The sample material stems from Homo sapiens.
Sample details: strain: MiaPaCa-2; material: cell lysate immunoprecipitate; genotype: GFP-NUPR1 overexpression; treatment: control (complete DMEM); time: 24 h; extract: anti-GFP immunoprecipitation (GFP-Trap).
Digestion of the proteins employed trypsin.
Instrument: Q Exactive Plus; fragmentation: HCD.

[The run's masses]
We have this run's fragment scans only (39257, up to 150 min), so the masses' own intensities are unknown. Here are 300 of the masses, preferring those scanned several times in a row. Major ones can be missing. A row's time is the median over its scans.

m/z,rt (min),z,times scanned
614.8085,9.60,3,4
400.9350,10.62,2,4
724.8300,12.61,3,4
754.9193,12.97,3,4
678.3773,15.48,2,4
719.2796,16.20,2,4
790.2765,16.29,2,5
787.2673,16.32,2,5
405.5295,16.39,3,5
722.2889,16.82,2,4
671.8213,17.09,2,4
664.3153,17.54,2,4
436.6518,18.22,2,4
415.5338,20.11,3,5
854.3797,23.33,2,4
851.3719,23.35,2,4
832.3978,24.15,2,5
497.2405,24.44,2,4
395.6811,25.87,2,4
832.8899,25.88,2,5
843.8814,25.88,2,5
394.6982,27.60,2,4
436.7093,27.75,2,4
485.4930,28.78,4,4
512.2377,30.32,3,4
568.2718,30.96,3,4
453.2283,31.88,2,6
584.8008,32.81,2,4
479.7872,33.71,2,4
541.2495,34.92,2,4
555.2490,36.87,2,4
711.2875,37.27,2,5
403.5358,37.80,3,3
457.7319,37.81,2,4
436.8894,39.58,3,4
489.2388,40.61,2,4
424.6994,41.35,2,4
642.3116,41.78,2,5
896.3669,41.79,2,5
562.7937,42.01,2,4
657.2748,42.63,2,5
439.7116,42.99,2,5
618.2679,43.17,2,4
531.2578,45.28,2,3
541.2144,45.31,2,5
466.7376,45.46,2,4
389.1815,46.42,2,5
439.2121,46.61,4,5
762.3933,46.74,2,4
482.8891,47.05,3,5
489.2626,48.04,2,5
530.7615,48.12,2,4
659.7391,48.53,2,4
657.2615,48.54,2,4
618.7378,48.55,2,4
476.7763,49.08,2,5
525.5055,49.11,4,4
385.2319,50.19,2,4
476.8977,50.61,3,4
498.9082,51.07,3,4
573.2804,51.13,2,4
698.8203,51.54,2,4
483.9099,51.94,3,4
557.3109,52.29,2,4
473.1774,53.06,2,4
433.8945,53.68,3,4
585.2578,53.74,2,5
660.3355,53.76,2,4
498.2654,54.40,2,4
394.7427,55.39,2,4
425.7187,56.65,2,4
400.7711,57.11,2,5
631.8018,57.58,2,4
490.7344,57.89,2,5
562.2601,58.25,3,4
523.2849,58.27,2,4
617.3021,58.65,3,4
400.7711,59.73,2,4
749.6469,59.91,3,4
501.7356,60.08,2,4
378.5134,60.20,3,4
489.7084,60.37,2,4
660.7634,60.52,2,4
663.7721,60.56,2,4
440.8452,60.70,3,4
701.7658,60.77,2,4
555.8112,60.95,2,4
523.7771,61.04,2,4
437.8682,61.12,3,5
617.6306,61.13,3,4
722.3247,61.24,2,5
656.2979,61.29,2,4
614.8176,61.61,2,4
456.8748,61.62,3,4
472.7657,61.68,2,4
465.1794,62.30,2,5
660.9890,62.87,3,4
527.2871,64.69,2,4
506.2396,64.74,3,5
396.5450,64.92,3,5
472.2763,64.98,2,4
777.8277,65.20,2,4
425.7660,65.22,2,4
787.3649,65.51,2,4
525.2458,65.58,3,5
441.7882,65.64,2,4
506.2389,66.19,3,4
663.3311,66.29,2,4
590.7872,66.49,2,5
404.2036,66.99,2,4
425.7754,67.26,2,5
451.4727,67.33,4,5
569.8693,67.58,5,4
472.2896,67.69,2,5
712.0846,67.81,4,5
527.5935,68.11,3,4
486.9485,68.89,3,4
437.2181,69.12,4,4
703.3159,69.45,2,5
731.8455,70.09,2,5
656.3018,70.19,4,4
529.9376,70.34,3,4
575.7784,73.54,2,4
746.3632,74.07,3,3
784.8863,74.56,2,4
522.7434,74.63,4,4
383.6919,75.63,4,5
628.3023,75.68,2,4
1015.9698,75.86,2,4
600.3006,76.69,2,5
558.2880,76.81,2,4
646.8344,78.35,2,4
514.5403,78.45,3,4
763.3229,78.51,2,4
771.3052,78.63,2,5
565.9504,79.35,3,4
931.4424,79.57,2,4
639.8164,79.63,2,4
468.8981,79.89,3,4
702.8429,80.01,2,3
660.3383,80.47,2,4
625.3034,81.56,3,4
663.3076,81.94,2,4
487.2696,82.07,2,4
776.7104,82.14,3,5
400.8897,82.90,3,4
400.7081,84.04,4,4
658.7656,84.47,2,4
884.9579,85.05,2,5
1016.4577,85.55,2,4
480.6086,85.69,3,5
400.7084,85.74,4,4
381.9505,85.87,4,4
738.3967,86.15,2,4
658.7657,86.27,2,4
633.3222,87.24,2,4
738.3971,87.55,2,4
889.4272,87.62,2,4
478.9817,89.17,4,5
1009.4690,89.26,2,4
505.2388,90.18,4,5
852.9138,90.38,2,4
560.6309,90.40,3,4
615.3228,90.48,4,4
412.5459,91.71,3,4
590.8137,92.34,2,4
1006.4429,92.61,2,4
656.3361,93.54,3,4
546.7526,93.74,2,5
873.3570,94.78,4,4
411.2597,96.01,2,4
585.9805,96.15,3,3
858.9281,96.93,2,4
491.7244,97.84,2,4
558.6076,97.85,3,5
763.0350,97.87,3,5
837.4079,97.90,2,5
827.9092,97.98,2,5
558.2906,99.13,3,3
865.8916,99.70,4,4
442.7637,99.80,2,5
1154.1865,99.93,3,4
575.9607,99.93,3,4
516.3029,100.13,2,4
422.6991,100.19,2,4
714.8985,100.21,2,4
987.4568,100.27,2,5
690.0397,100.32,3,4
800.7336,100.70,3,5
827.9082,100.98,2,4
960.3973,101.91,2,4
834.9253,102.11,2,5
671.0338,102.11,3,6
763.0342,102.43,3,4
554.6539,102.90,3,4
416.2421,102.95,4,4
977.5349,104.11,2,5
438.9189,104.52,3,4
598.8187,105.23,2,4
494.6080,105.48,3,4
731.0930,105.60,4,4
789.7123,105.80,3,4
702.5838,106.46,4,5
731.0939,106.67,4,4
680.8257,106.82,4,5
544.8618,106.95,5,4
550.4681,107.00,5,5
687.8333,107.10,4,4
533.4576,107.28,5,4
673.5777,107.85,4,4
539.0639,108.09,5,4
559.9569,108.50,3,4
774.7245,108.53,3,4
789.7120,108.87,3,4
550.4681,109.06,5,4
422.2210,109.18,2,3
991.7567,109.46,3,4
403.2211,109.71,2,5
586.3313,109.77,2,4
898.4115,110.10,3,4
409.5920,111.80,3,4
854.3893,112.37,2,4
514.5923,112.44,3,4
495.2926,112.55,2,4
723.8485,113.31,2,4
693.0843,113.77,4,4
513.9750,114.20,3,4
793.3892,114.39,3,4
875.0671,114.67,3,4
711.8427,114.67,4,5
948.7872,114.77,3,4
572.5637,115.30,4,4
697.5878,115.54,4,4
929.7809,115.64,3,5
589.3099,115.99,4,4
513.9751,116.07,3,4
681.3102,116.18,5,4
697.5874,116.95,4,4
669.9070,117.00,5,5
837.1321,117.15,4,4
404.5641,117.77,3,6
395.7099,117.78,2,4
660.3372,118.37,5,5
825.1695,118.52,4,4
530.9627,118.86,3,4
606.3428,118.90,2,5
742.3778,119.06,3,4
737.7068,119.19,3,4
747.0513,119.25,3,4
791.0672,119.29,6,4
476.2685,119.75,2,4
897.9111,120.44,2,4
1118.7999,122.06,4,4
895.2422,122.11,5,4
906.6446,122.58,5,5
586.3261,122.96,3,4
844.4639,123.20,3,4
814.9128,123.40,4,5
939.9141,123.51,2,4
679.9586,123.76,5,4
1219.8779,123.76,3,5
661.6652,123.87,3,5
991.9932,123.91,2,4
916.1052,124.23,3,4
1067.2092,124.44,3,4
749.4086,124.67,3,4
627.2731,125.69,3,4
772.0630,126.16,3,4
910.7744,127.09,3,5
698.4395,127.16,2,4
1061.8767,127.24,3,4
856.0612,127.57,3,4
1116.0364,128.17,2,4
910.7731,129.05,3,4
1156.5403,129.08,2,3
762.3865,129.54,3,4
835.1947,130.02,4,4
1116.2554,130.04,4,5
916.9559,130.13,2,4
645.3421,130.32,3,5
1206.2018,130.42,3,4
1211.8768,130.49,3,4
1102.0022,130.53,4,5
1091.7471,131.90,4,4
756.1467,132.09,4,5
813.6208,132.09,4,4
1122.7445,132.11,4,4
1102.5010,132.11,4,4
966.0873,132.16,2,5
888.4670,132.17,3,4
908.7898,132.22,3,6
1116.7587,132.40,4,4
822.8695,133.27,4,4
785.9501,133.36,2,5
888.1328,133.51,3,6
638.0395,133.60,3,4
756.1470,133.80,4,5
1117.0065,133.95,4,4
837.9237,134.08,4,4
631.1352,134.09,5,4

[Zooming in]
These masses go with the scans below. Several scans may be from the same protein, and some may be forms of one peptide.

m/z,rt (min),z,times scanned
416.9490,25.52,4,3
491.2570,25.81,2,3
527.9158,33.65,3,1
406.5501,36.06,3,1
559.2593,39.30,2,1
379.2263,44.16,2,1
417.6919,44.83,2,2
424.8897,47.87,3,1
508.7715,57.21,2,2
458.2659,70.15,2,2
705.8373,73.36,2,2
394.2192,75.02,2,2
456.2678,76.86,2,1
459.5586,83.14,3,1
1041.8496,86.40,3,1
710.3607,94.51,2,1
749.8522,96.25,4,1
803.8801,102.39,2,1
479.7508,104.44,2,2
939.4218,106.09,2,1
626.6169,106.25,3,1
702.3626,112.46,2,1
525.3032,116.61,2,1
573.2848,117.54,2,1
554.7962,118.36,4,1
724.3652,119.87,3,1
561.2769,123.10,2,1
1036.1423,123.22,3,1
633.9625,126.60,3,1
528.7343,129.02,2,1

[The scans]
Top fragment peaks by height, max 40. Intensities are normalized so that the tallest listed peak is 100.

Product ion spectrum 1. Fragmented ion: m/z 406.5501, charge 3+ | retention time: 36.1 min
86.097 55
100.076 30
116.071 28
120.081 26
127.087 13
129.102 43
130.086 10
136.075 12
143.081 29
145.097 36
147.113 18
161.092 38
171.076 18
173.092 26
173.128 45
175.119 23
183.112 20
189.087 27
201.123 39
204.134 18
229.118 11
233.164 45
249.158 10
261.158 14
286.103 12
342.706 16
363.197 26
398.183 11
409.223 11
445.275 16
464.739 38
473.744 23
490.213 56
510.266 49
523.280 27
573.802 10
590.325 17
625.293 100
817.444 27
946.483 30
Putative peptide: ATVEDEKLQGK
Estimated probability: 99%
What each peak is:
86.097  L/I immonium
129.102  y1-H2O
130.086  y1-NH3
145.097  a2
147.113  y1
173.092  b2
204.134  y2
342.706  y6-H2O(2+)
409.223  y7(2+)
445.275  y4
464.739  y8-H2O(2+)
473.744  y8(2+)
523.280  y9(2+)
573.802  y10(2+)
817.444  y7
946.483  y8

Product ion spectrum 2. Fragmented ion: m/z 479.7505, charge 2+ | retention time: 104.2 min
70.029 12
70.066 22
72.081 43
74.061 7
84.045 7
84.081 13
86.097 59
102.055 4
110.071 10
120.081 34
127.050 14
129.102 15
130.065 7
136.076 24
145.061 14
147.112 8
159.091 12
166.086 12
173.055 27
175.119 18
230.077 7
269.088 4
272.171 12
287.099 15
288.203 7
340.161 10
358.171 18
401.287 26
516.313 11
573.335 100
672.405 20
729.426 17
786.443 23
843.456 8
Putative peptide: N[+0.9840]GGGVGDILR
Estimated probability: 98%
What each peak is:
72.081  V immonium
86.097  L/I immonium
145.061  a2
173.055  b2
175.119  y1
230.077  b3
269.088  b4-H2O
287.099  b4
288.203  y2
401.287  y3
516.313  y4
573.335  y5
672.405  y6
729.426  y7
786.443  y8

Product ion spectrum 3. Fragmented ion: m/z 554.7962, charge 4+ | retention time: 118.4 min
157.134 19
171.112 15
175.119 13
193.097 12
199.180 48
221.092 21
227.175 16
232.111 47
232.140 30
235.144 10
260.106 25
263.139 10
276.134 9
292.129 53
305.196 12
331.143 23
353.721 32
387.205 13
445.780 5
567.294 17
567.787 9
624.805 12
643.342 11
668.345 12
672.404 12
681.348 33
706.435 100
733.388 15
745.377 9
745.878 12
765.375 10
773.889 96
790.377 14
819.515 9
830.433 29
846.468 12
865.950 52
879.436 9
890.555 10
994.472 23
Putative peptide: LLC[+57.0215]VALGQLDRPPDLAHDGR
Estimated probability: 99%
What each peak is:
171.112  VA internal
175.119  y1
199.180  a2
227.175  b2
232.111  C[+57.0215]V-CO internal
232.140  y2
260.106  C[+57.0215]V internal
331.143  C[+57.0215]VA internal
387.205  b3
567.294  y10(2+)
624.805  y11(2+)
668.345  y6
681.348  y12(2+)
745.377  y13(2+)
745.878  y13(2+) isotope
773.889  y14(2+)
830.433  y15(2+)
865.950  y16(2+)

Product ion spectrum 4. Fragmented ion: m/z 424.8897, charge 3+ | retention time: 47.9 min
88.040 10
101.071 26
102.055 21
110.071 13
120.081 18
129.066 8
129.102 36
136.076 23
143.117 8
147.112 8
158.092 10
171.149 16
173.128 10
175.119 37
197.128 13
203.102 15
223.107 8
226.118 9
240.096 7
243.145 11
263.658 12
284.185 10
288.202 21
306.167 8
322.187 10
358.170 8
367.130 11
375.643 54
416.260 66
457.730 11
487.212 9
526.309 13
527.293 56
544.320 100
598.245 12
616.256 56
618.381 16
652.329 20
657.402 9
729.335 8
Putative peptide: NKDEEIQQLR
Estimated probability: 98%
What each peak is:
88.040  D immonium
101.071  Q immonium
102.055  E immonium
158.092  y1-NH3
175.119  y1
226.118  b2-NH3
243.145  b2
288.202  y2
358.170  b3
416.260  y3
487.212  b4
526.309  y4-H2O
527.293  y4-NH3
544.320  y4
598.245  b5-H2O
616.256  b5
657.402  y5
729.335  b6

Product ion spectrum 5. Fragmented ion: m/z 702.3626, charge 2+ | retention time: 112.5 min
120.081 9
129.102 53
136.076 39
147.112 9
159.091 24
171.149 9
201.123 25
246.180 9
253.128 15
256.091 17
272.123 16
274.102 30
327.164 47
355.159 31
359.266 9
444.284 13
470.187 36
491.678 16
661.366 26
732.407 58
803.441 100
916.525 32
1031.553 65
Putative peptide: ESGVDIAAGNMLVK
Estimated probability: 99%
What each peak is:
129.102  y1-H2O
147.112  y1
246.180  y2
256.091  b3-H2O
272.123  GVD internal
274.102  b3
355.159  b4-H2O
359.266  y3
470.187  b5-H2O
661.366  y6
732.407  y7
803.441  y8
916.525  y9
1031.553  y10

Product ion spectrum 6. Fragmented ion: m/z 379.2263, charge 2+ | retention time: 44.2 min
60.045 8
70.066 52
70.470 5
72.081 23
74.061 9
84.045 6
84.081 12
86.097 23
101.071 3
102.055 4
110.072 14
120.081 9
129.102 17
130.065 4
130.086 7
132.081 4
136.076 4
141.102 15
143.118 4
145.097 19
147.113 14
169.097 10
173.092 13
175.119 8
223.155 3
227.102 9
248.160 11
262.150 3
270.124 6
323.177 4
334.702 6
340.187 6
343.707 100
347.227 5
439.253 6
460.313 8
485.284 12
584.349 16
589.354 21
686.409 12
Putative peptide: APELVTK
Estimated probability: 99%
What each peak is:
70.066  P immonium
72.081  V immonium
74.061  T immonium
84.045  E-H2O immonium
84.081  K-NH3 immonium
86.097  L/I immonium
102.055  E immonium
129.102  y1-H2O
130.086  y1-NH3
141.102  a2
147.113  y1
169.097  b2
227.102  PE internal
248.160  y2
334.702  y6-H2O(2+)
340.187  PEL internal
343.707  y6(2+)
347.227  y3
439.253  PELV internal
460.313  y4
589.354  y5
686.409  y6

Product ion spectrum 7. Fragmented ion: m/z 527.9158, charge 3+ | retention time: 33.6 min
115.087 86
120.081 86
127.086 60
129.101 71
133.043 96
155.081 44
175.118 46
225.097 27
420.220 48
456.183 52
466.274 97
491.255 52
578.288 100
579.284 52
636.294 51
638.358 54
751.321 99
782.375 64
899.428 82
Putative peptide: unknown

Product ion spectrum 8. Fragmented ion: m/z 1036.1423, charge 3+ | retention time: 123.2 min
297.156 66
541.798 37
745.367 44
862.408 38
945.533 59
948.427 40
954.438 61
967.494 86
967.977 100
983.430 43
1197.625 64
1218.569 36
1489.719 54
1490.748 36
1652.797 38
Putative peptide: SSAPAQEEEEDPLAYYEN[+0.9840]HTSQIEIVR
Estimated probability: 90%
What each peak is:
297.156  PAQ internal
541.798  y9(2+)
745.367  y12(2+)
862.408  y14(2+)
945.533  y8
954.438  y24(3+)
967.494  y16(2+)
1197.625  y10
1218.569  y20(2+)
1489.719  y12
1652.797  y13

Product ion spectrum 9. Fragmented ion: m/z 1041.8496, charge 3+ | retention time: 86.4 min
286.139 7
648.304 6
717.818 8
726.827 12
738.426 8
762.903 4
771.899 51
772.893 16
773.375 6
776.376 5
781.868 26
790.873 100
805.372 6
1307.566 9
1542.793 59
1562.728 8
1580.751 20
Putative peptide: unidentified

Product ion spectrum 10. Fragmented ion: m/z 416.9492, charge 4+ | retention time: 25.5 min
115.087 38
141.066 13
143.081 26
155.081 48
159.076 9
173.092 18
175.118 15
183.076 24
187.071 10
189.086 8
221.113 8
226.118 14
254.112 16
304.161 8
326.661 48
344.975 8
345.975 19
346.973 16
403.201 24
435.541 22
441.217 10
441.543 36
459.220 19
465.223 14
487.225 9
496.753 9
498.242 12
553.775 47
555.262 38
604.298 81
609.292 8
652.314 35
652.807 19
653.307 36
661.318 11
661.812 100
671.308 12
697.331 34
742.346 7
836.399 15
Putative peptide: AAAEDVNVTFEDQQK
Estimated probability: 85%
What each peak is:
115.087  a2
143.081  b2
604.298  y10(2+)
652.807  y11-H2O(2+)
653.307  y11-NH3(2+)
661.812  y11(2+)
671.308  b7

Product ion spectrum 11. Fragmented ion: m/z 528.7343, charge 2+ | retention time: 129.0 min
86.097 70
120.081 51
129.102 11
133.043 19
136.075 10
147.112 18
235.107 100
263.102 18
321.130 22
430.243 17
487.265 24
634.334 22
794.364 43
Putative peptide: DFC[+57.0215]FGPWK
Estimated probability: 99%
What each peak is:
120.081  F immonium
129.102  y1-H2O
133.043  C(cam) immonium
147.112  y1
235.107  a2
263.102  b2
430.243  y3
487.265  y4
634.334  y5
794.364  y6

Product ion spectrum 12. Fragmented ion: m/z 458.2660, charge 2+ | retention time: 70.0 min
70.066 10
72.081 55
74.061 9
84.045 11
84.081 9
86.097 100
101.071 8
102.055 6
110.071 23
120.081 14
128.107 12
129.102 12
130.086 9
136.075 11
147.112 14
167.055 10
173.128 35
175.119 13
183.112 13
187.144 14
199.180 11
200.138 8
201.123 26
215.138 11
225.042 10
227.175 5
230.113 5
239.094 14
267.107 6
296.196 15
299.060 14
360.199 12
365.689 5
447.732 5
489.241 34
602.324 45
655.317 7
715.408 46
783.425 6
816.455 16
Putative peptide: VTLLEANR
Estimated probability: 99%
What each peak is:
72.081  V immonium
74.061  T immonium
84.045  E-H2O immonium
86.097  L/I immonium
102.055  E immonium
173.128  a2
175.119  y1
183.112  b2-H2O
187.144  TL-CO internal
199.180  LL-CO internal
201.123  b2
215.138  TL internal
227.175  LL internal
296.196  b3-H2O
360.199  y3
489.241  y4
602.324  y5
715.408  y6
816.455  y7

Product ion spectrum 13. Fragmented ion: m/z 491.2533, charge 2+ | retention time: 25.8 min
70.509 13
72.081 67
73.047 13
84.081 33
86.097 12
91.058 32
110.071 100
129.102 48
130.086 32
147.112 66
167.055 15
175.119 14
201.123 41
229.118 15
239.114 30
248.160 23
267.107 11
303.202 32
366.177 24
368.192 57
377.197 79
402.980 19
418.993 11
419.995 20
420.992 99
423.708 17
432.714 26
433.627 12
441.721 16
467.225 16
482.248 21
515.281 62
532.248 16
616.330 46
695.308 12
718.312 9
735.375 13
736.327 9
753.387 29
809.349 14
Putative peptide: VEHTPDGVK
Estimated probability: 99%
What each peak is:
72.081  V immonium
84.081  K-NH3 immonium
110.071  H immonium
129.102  y1-H2O
130.086  y1-NH3
147.112  y1
201.123  a2
229.118  b2
239.114  HT internal
267.107  EH internal
303.202  y3
366.177  b3
368.192  y7-H2O(2+)
377.197  y7(2+)
432.714  y8-H2O(2+)
441.721  y8(2+)
467.225  b4
482.248  p-H2O(2+)
515.281  y5
616.330  y6
718.312  b7-H2O
735.375  y7-H2O
736.327  b7
753.387  y7

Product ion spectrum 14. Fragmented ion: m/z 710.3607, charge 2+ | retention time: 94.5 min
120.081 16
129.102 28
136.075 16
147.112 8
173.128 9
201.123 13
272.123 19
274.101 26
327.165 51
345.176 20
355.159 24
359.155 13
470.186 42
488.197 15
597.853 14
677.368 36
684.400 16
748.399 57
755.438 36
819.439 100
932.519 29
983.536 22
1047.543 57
Against scan 5, this peptide measures about 16.00 Da heavier. Recurring here: scan 5's b3 and y1. Moved by the same mass: that scan's y6 to 677.368, y7 to 748.399, y8 to 819.439, y9 to 932.519, y10 to 1047.543.
Putative peptide: ESGVDIAAGNM[+15.9949]LVK
Estimated probability: 99%
What each peak is:
129.102  y1-H2O
147.112  y1
272.123  GVD internal
274.101  b3
355.159  b4-H2O
359.155  SGVD internal
470.186  b5-H2O
488.197  b5
677.368  y6
684.400  y7-CH4SO
748.399  y7
755.438  y8-CH4SO
819.439  y8
932.519  y9
1047.543  y10

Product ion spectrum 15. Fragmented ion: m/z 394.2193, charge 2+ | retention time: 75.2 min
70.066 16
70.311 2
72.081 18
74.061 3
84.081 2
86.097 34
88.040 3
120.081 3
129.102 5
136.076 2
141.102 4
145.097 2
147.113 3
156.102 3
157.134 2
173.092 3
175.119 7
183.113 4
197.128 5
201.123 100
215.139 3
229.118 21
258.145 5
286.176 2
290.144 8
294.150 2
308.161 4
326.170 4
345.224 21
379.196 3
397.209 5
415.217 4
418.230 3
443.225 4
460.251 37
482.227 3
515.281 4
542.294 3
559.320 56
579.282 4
Putative peptide: unknown

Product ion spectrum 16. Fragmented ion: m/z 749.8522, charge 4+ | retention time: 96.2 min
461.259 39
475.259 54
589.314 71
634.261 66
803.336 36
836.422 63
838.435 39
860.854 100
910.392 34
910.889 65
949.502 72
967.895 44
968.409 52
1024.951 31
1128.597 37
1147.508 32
Putative peptide: VKLDHDGAILDVDEDDVEKANAPSC[+57.0215]DR
Estimated probability: 90%
What each peak is:
475.259  b9(2+)
589.314  b11(2+)
634.261  y5
803.336  y14(2+)
836.422  b8
860.854  y15(2+)
910.392  y16(2+)
910.889  y16(2+) isotope
949.502  b9
967.895  y17(2+)
1147.508  y10

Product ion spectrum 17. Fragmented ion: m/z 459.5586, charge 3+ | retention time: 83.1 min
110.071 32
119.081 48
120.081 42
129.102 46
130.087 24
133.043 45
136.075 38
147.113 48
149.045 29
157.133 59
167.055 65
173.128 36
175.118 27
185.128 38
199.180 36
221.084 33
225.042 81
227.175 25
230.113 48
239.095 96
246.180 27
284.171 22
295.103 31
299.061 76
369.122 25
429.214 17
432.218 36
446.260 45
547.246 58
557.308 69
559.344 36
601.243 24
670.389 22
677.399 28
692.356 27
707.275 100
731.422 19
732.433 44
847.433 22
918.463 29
Putative peptide: KWELIC[+57.0215]DQER
Estimated probability: 99%
What each peak is:
133.043  C(cam) immonium
175.118  y1
432.218  y3
547.246  y4
557.308  b4
670.389  b5
707.275  y5

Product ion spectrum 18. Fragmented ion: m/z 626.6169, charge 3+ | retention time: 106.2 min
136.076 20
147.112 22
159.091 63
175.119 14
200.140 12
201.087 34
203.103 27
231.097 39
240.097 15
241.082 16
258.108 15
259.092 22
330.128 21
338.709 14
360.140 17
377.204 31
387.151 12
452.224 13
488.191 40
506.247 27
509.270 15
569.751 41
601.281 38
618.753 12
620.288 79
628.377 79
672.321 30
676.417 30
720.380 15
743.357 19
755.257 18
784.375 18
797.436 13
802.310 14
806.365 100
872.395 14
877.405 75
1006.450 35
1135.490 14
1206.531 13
Putative peptide: TEEQIAAEEAWNETEK
Estimated probability: 99%
What each peak is:
147.112  y1
159.091  W immonium
201.087  AE internal
203.103  a2
231.097  b2
240.097  EQ-H2O internal
241.082  EE-H2O internal
258.108  EQ internal
259.092  EE internal
330.128  AEE internal
360.140  b3
377.204  y3
387.151  EEQ internal
488.191  b4
506.247  y4
601.281  b5
620.288  y5
672.321  b6
743.357  b7
806.365  y6
872.395  b8
877.405  y7
1006.450  y8
1135.490  y9
1206.531  y10

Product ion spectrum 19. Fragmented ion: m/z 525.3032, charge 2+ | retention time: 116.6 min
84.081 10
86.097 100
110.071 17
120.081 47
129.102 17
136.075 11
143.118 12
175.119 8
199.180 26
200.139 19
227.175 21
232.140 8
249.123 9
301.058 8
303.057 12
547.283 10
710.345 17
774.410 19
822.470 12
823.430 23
Putative peptide: ILLYSLDGR
Estimated probability: 99%
What each peak is:
86.097  L/I immonium
136.075  Y immonium
175.119  y1
199.180  a2
227.175  b2
232.140  y2
547.283  y5
710.345  y6
823.430  y7

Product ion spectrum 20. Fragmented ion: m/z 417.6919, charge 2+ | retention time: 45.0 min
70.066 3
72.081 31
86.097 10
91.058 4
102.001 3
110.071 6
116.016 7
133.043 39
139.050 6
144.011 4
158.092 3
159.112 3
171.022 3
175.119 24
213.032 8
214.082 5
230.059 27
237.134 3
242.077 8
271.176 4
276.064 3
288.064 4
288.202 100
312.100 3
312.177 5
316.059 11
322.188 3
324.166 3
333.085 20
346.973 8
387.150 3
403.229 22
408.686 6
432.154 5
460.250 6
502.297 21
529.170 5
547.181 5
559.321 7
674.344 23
Putative peptide: VGDC[+57.0215]DLR
Estimated probability: 80%
What each peak is:
72.081  V immonium
86.097  L/I immonium
133.043  C(cam) immonium
158.092  y1-NH3
175.119  y1
271.176  y2-NH3
276.064  DC[+57.0215] internal
288.202  y2
333.085  GDC[+57.0215] internal
403.229  y3
408.686  p-H2O(2+)
432.154  b4
529.170  b5-H2O
547.181  b5

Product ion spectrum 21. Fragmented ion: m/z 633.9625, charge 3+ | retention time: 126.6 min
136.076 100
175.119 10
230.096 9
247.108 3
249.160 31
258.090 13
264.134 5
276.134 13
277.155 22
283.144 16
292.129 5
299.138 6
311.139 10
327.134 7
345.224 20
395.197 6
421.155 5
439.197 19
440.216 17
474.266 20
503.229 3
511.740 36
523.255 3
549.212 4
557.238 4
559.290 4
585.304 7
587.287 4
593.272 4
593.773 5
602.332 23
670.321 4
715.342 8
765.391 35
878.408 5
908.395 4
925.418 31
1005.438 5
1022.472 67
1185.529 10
Putative peptide: LYYFQYPC[+57.0215]YQEGLR
Estimated probability: 99%
What each peak is:
136.076  Y immonium
175.119  y1
230.096  PC[+57.0215]-CO internal
249.160  a2
258.090  PC[+57.0215] internal
264.134  QY-CO internal
276.134  FQ internal
277.155  b2
283.144  YF-CO internal
292.129  QY internal
299.138  YY-CO internal
311.139  YF internal
327.134  YY internal
345.224  y3
421.155  YPC[+57.0215] internal
439.197  YFQ internal
440.216  b3
474.266  y4
503.229  y8-NH3(2+)
511.740  y8(2+)
549.212  QYPC[+57.0215] internal
559.290  a4
585.304  y5-NH3
587.287  b4
593.272  y9(2+)
593.773  y9(2+) isotope
715.342  b5
765.391  y6
878.408  b6
908.395  y7-NH3
925.418  y7
1005.438  y8-NH3
1022.472  y8
1185.529  y9

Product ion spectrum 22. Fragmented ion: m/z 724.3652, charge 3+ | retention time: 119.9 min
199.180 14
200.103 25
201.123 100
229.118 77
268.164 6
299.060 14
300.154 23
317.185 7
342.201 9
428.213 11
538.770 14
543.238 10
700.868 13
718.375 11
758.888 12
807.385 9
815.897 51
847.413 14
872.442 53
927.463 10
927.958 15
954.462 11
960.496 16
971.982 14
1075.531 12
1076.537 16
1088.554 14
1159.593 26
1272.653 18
Putative peptide: DLAQIN[+0.9840]DLQAQLEEANKEK
Estimated probability: 90%
What each peak is:
200.103  AQ internal
201.123  a2
229.118  b2
300.154  b3
428.213  b4
700.868  y12(2+)
718.375  y6
807.385  y14-NH3(2+)
815.897  y14(2+)
847.413  y7
872.442  y15(2+)
927.463  y16-H2O(2+)
927.958  y16-NH3(2+)
960.496  y8
971.982  y17(2+)
1088.554  y9
1159.593  y10

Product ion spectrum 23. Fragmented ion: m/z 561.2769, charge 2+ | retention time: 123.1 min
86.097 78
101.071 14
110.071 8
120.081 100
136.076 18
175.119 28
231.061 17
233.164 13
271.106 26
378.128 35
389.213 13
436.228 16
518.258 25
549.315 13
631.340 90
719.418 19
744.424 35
Putative peptide: DDFILEVDR
Estimated probability: 99%
What each peak is:
86.097  L/I immonium
120.081  F immonium
175.119  y1
231.061  b2
378.128  b3
389.213  y3
518.258  y4
631.340  y5
744.424  y6

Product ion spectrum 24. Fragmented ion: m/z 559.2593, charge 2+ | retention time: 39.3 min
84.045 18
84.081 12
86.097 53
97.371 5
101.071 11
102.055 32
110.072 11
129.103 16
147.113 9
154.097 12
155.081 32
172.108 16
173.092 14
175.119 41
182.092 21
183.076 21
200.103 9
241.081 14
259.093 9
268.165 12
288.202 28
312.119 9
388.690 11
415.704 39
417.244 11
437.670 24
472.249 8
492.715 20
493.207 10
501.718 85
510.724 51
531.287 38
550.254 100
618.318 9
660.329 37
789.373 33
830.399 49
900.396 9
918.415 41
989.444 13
Putative peptide: QAEEENELR
Estimated probability: 99%
What each peak is:
84.045  E-H2O immonium
86.097  L/I immonium
101.071  a1
102.055  E immonium
172.108  a2
175.119  y1
182.092  b2-H2O
183.076  b2-NH3
200.103  b2
241.081  EE-H2O internal
259.093  EE internal
288.202  y2
312.119  b3-NH3
417.244  y3
531.287  y4
550.254  p-H2O(2+)
660.329  y5
789.373  y6
900.396  y7-H2O
918.415  y7
989.444  y8

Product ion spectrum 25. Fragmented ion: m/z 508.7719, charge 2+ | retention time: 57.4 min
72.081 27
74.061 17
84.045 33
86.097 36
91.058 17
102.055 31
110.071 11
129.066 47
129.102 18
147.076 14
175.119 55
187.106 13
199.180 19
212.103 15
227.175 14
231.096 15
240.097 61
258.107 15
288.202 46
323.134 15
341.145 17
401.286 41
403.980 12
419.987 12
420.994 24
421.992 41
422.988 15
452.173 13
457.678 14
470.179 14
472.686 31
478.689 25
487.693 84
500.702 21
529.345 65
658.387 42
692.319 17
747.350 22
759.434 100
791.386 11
Putative peptide: EQTEQILR
Estimated probability: 99%
What each peak is:
74.061  T immonium
84.045  E-H2O immonium
86.097  L/I immonium
102.055  a1
175.119  y1
199.180  IL-CO internal
227.175  IL internal
231.096  TE internal
240.097  b2-H2O
258.107  b2
288.202  y2
341.145  b3-H2O
401.286  y3
529.345  y4
658.387  y5
759.434  y6

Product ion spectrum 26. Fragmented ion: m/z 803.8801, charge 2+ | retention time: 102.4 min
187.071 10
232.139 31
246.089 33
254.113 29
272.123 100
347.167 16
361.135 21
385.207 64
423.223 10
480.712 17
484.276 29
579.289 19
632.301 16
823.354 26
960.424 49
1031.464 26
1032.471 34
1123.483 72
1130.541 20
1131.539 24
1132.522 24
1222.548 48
Putative peptide: [+42.0106]-GTALVYHEDMTATR
Estimated probability: 90%
What each peak is:
254.113  b3-H2O
272.123  b3
385.207  b4
480.712  y8(2+)
484.276  b5
579.289  y5
823.354  y7
960.424  y8
1123.483  y9
1222.548  y10

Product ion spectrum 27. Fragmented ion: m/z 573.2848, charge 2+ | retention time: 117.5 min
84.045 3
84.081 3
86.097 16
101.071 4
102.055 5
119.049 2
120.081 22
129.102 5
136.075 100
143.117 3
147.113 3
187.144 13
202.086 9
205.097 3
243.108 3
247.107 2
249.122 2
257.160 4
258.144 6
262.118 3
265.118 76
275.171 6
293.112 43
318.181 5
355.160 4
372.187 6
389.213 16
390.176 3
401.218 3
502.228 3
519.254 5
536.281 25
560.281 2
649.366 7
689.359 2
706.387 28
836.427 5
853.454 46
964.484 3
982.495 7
Putative peptide: YEFGIFNQK
Estimated probability: 99%
What each peak is:
84.045  E-H2O immonium
84.081  K-NH3 immonium
86.097  L/I immonium
101.071  Q immonium
102.055  E immonium
120.081  F immonium
129.102  y1-H2O
136.075  Y immonium
147.113  y1
205.097  FG internal
243.108  NQ internal
257.160  y2-H2O
258.144  y2-NH3
262.118  FN internal
265.118  a2
275.171  y2
293.112  b2
318.181  FGI internal
372.187  y3-NH3
389.213  y3
390.176  FNQ internal
519.254  y4-NH3
536.281  y4
649.366  y5
689.359  y6-NH3
706.387  y6
836.427  y7-NH3
853.454  y7
964.484  y8-H2O
982.495  y8

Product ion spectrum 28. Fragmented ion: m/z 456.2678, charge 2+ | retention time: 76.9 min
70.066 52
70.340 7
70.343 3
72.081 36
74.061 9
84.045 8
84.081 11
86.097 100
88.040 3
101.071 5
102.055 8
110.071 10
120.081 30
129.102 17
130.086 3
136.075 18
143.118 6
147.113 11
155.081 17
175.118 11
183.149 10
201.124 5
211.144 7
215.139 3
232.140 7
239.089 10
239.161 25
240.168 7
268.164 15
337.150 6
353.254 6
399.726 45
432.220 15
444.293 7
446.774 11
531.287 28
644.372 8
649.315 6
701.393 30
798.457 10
Putative peptide: LPGIVAEGR
Estimated probability: 99%
What each peak is:
70.066  P immonium
72.081  V immonium
84.045  E-H2O immonium
86.097  L/I immonium
102.055  E immonium
155.081  PG internal
175.118  y1
183.149  a2
211.144  b2
232.140  y2
240.168  a3
268.164  b3
399.726  y8(2+)
432.220  y4
531.287  y5
644.372  y6
701.393  y7

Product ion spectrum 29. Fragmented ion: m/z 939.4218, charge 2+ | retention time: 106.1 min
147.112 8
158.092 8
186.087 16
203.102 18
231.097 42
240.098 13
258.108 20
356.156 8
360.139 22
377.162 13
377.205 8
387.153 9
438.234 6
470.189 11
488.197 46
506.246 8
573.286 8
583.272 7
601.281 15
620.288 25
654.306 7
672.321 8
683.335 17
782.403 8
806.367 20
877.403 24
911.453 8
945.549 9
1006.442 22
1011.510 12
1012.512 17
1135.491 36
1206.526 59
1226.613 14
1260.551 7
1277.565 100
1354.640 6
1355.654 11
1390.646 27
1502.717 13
Same neutral mass as scan 18, at another charge and at about the same time. The peaks in common include that scan's y3, y4, y5, y6, y7, y8, y9 and y10.
Putative peptide: TEEQIAAEEAWNETEK
Estimated probability: 99%
What each peak is:
147.112  y1
203.102  a2
231.097  b2
240.098  EQ-H2O internal
258.108  EQ internal
360.139  b3
377.205  y3
387.153  EEQ internal
470.189  b4-H2O
488.197  b4
506.246  y4
573.286  a5
583.272  b5-H2O
601.281  b5
620.288  y5
654.306  b6-H2O
672.321  b6
806.367  y6
877.403  y7
1006.442  y8
1135.491  y9
1206.526  y10
1277.565  y11
1390.646  y12
Probable co-eluting peptide: NASTFEDVTQVSSAYQK, charge 2, m/z 937.94; its peaks: b2 186.087, y3 438.234, y6 683.335, y7 782.403, y9 1011.510, y12 1354.640

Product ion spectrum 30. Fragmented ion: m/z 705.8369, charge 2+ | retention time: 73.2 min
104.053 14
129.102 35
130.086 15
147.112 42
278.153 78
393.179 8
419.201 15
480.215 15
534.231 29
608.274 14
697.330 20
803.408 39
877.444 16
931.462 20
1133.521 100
Putative peptide: RFDDAVVQSDMK
Estimated probability: 99%
What each peak is:
104.053  M immonium
129.102  y1-H2O
130.086  y1-NH3
147.112  y1
278.153  y2
393.179  y3
419.201  b3
480.215  y4
534.231  b4
608.274  y5
697.330  p-NH3(2+)
803.408  b7
877.444  y8
931.462  b8
1133.521  b10

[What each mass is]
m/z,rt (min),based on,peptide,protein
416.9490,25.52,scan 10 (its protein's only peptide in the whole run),AAAEDVNVTFEDQQK,PFDN4 (rests on one peptide)
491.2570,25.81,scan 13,VEHTPDGVK,PYGB
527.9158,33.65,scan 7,unlabelled,-
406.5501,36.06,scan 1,ATVEDEKLQGK,HSPA8
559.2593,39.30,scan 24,QAEEENELR,FMNL2
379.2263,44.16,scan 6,APELVTK,MYO18A
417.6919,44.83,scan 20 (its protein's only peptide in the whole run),VGDC[+57.0215]DLR (uncertain),"CLEC14A, if the peptide is right (rests on one peptide)"
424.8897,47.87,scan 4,NKDEEIQQLR,MYO18A
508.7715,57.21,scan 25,EQTEQILR,GART
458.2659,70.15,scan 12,VTLLEANR,FMNL2 (or a close relative)
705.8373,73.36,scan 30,RFDDAVVQSDMK,HSPA8
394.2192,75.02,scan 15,unlabelled,-
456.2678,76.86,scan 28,LPGIVAEGR,"SERPINC1 of Bos taurus, a contaminant"
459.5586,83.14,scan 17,KWELIC[+57.0215]DQER,FMNL2 (or a close relative)
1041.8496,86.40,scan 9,unlabelled,-
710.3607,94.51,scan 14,ESGVDIAAGNM[+15.9949]LVK,GART
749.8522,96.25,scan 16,VKLDHDGAILDVDEDDVEKANAPSC[+57.0215]DR,MYO18A
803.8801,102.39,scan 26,[+42.0106]-GTALVYHEDMTATR,HDAC10
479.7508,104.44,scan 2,N[+0.9840]GGGVGDILR,ITPR3
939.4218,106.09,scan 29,TEEQIAAEEAWNETEK,MYO18A
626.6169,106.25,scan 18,TEEQIAAEEAWNETEK,MYO18A
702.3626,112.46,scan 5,ESGVDIAAGNMLVK,GART
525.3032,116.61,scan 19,ILLYSLDGR,WRAP73
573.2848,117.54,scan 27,YEFGIFNQK,PYGB (or a close relative)
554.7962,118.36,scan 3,LLC[+57.0215]VALGQLDRPPDLAHDGR,HDAC10
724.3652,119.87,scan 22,DLAQIN[+0.9840]DLQAQLEEANKEK,MYO18A
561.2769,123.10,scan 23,DDFILEVDR,ITPR3 (or a close relative)
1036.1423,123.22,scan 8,SSAPAQEEEEDPLAYYEN[+0.9840]HTSQIEIVR,ITPR3
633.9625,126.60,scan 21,LYYFQYPC[+57.0215]YQEGLR,APOBEC3C
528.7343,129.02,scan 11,DFC[+57.0215]FGPWK,TIPRL

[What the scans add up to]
- Scans 1 and 30: 2 peptides of Heat shock cognate 71 kDa protein (HSPA8, P11142). These scans cover residues 77-88 and 551-561 of its 646 residues.
- Scans 2, 8 and 23: 3 peptides of Inositol 1,4,5-trisphosphate-gated calcium channel ITPR3 (ITPR3, Q14573). These scans cover residues 2102-2128, 2393-2401 and 2472-2481 of its 2671 residues. 1 of the peptides could also come from a close relative.
- Scans 3 and 26: 2 peptides of Polyamine deacetylase HDAC10 (HDAC10, Q969S8). These scans cover residues 2-15 and 506-525 of its 669 residues.
- Scans 4, 6, 16, 18, 22 and 29: 5 peptides of Unconventional myosin-XVIIIa (MYO18A, Q92614). These scans cover residues 193-199, 336-351, 380-406, 1258-1267 and 1772-1790 of its 2054 residues.
- Scans 5, 14 and 25: 2 peptides of Trifunctional purine biosynthetic protein adenosine-3 (GART, P22102). These scans cover residues 439-452 and 744-751 of its 1010 residues.
- Scans 12, 17 and 24: 3 peptides of Formin-like protein 2 (FMNL2, Q96PY5). These scans cover residues 60-69, 691-698 and 983-991 of its 1086 residues. 2 of the peptides could also come from a close relative.
- Scans 13 and 27: 2 peptides of Glycogen phosphorylase, brain form (PYGB, P11216). These scans cover residues 162-170 and 207-215 of its 843 residues. 1 of the peptides could also come from a close relative.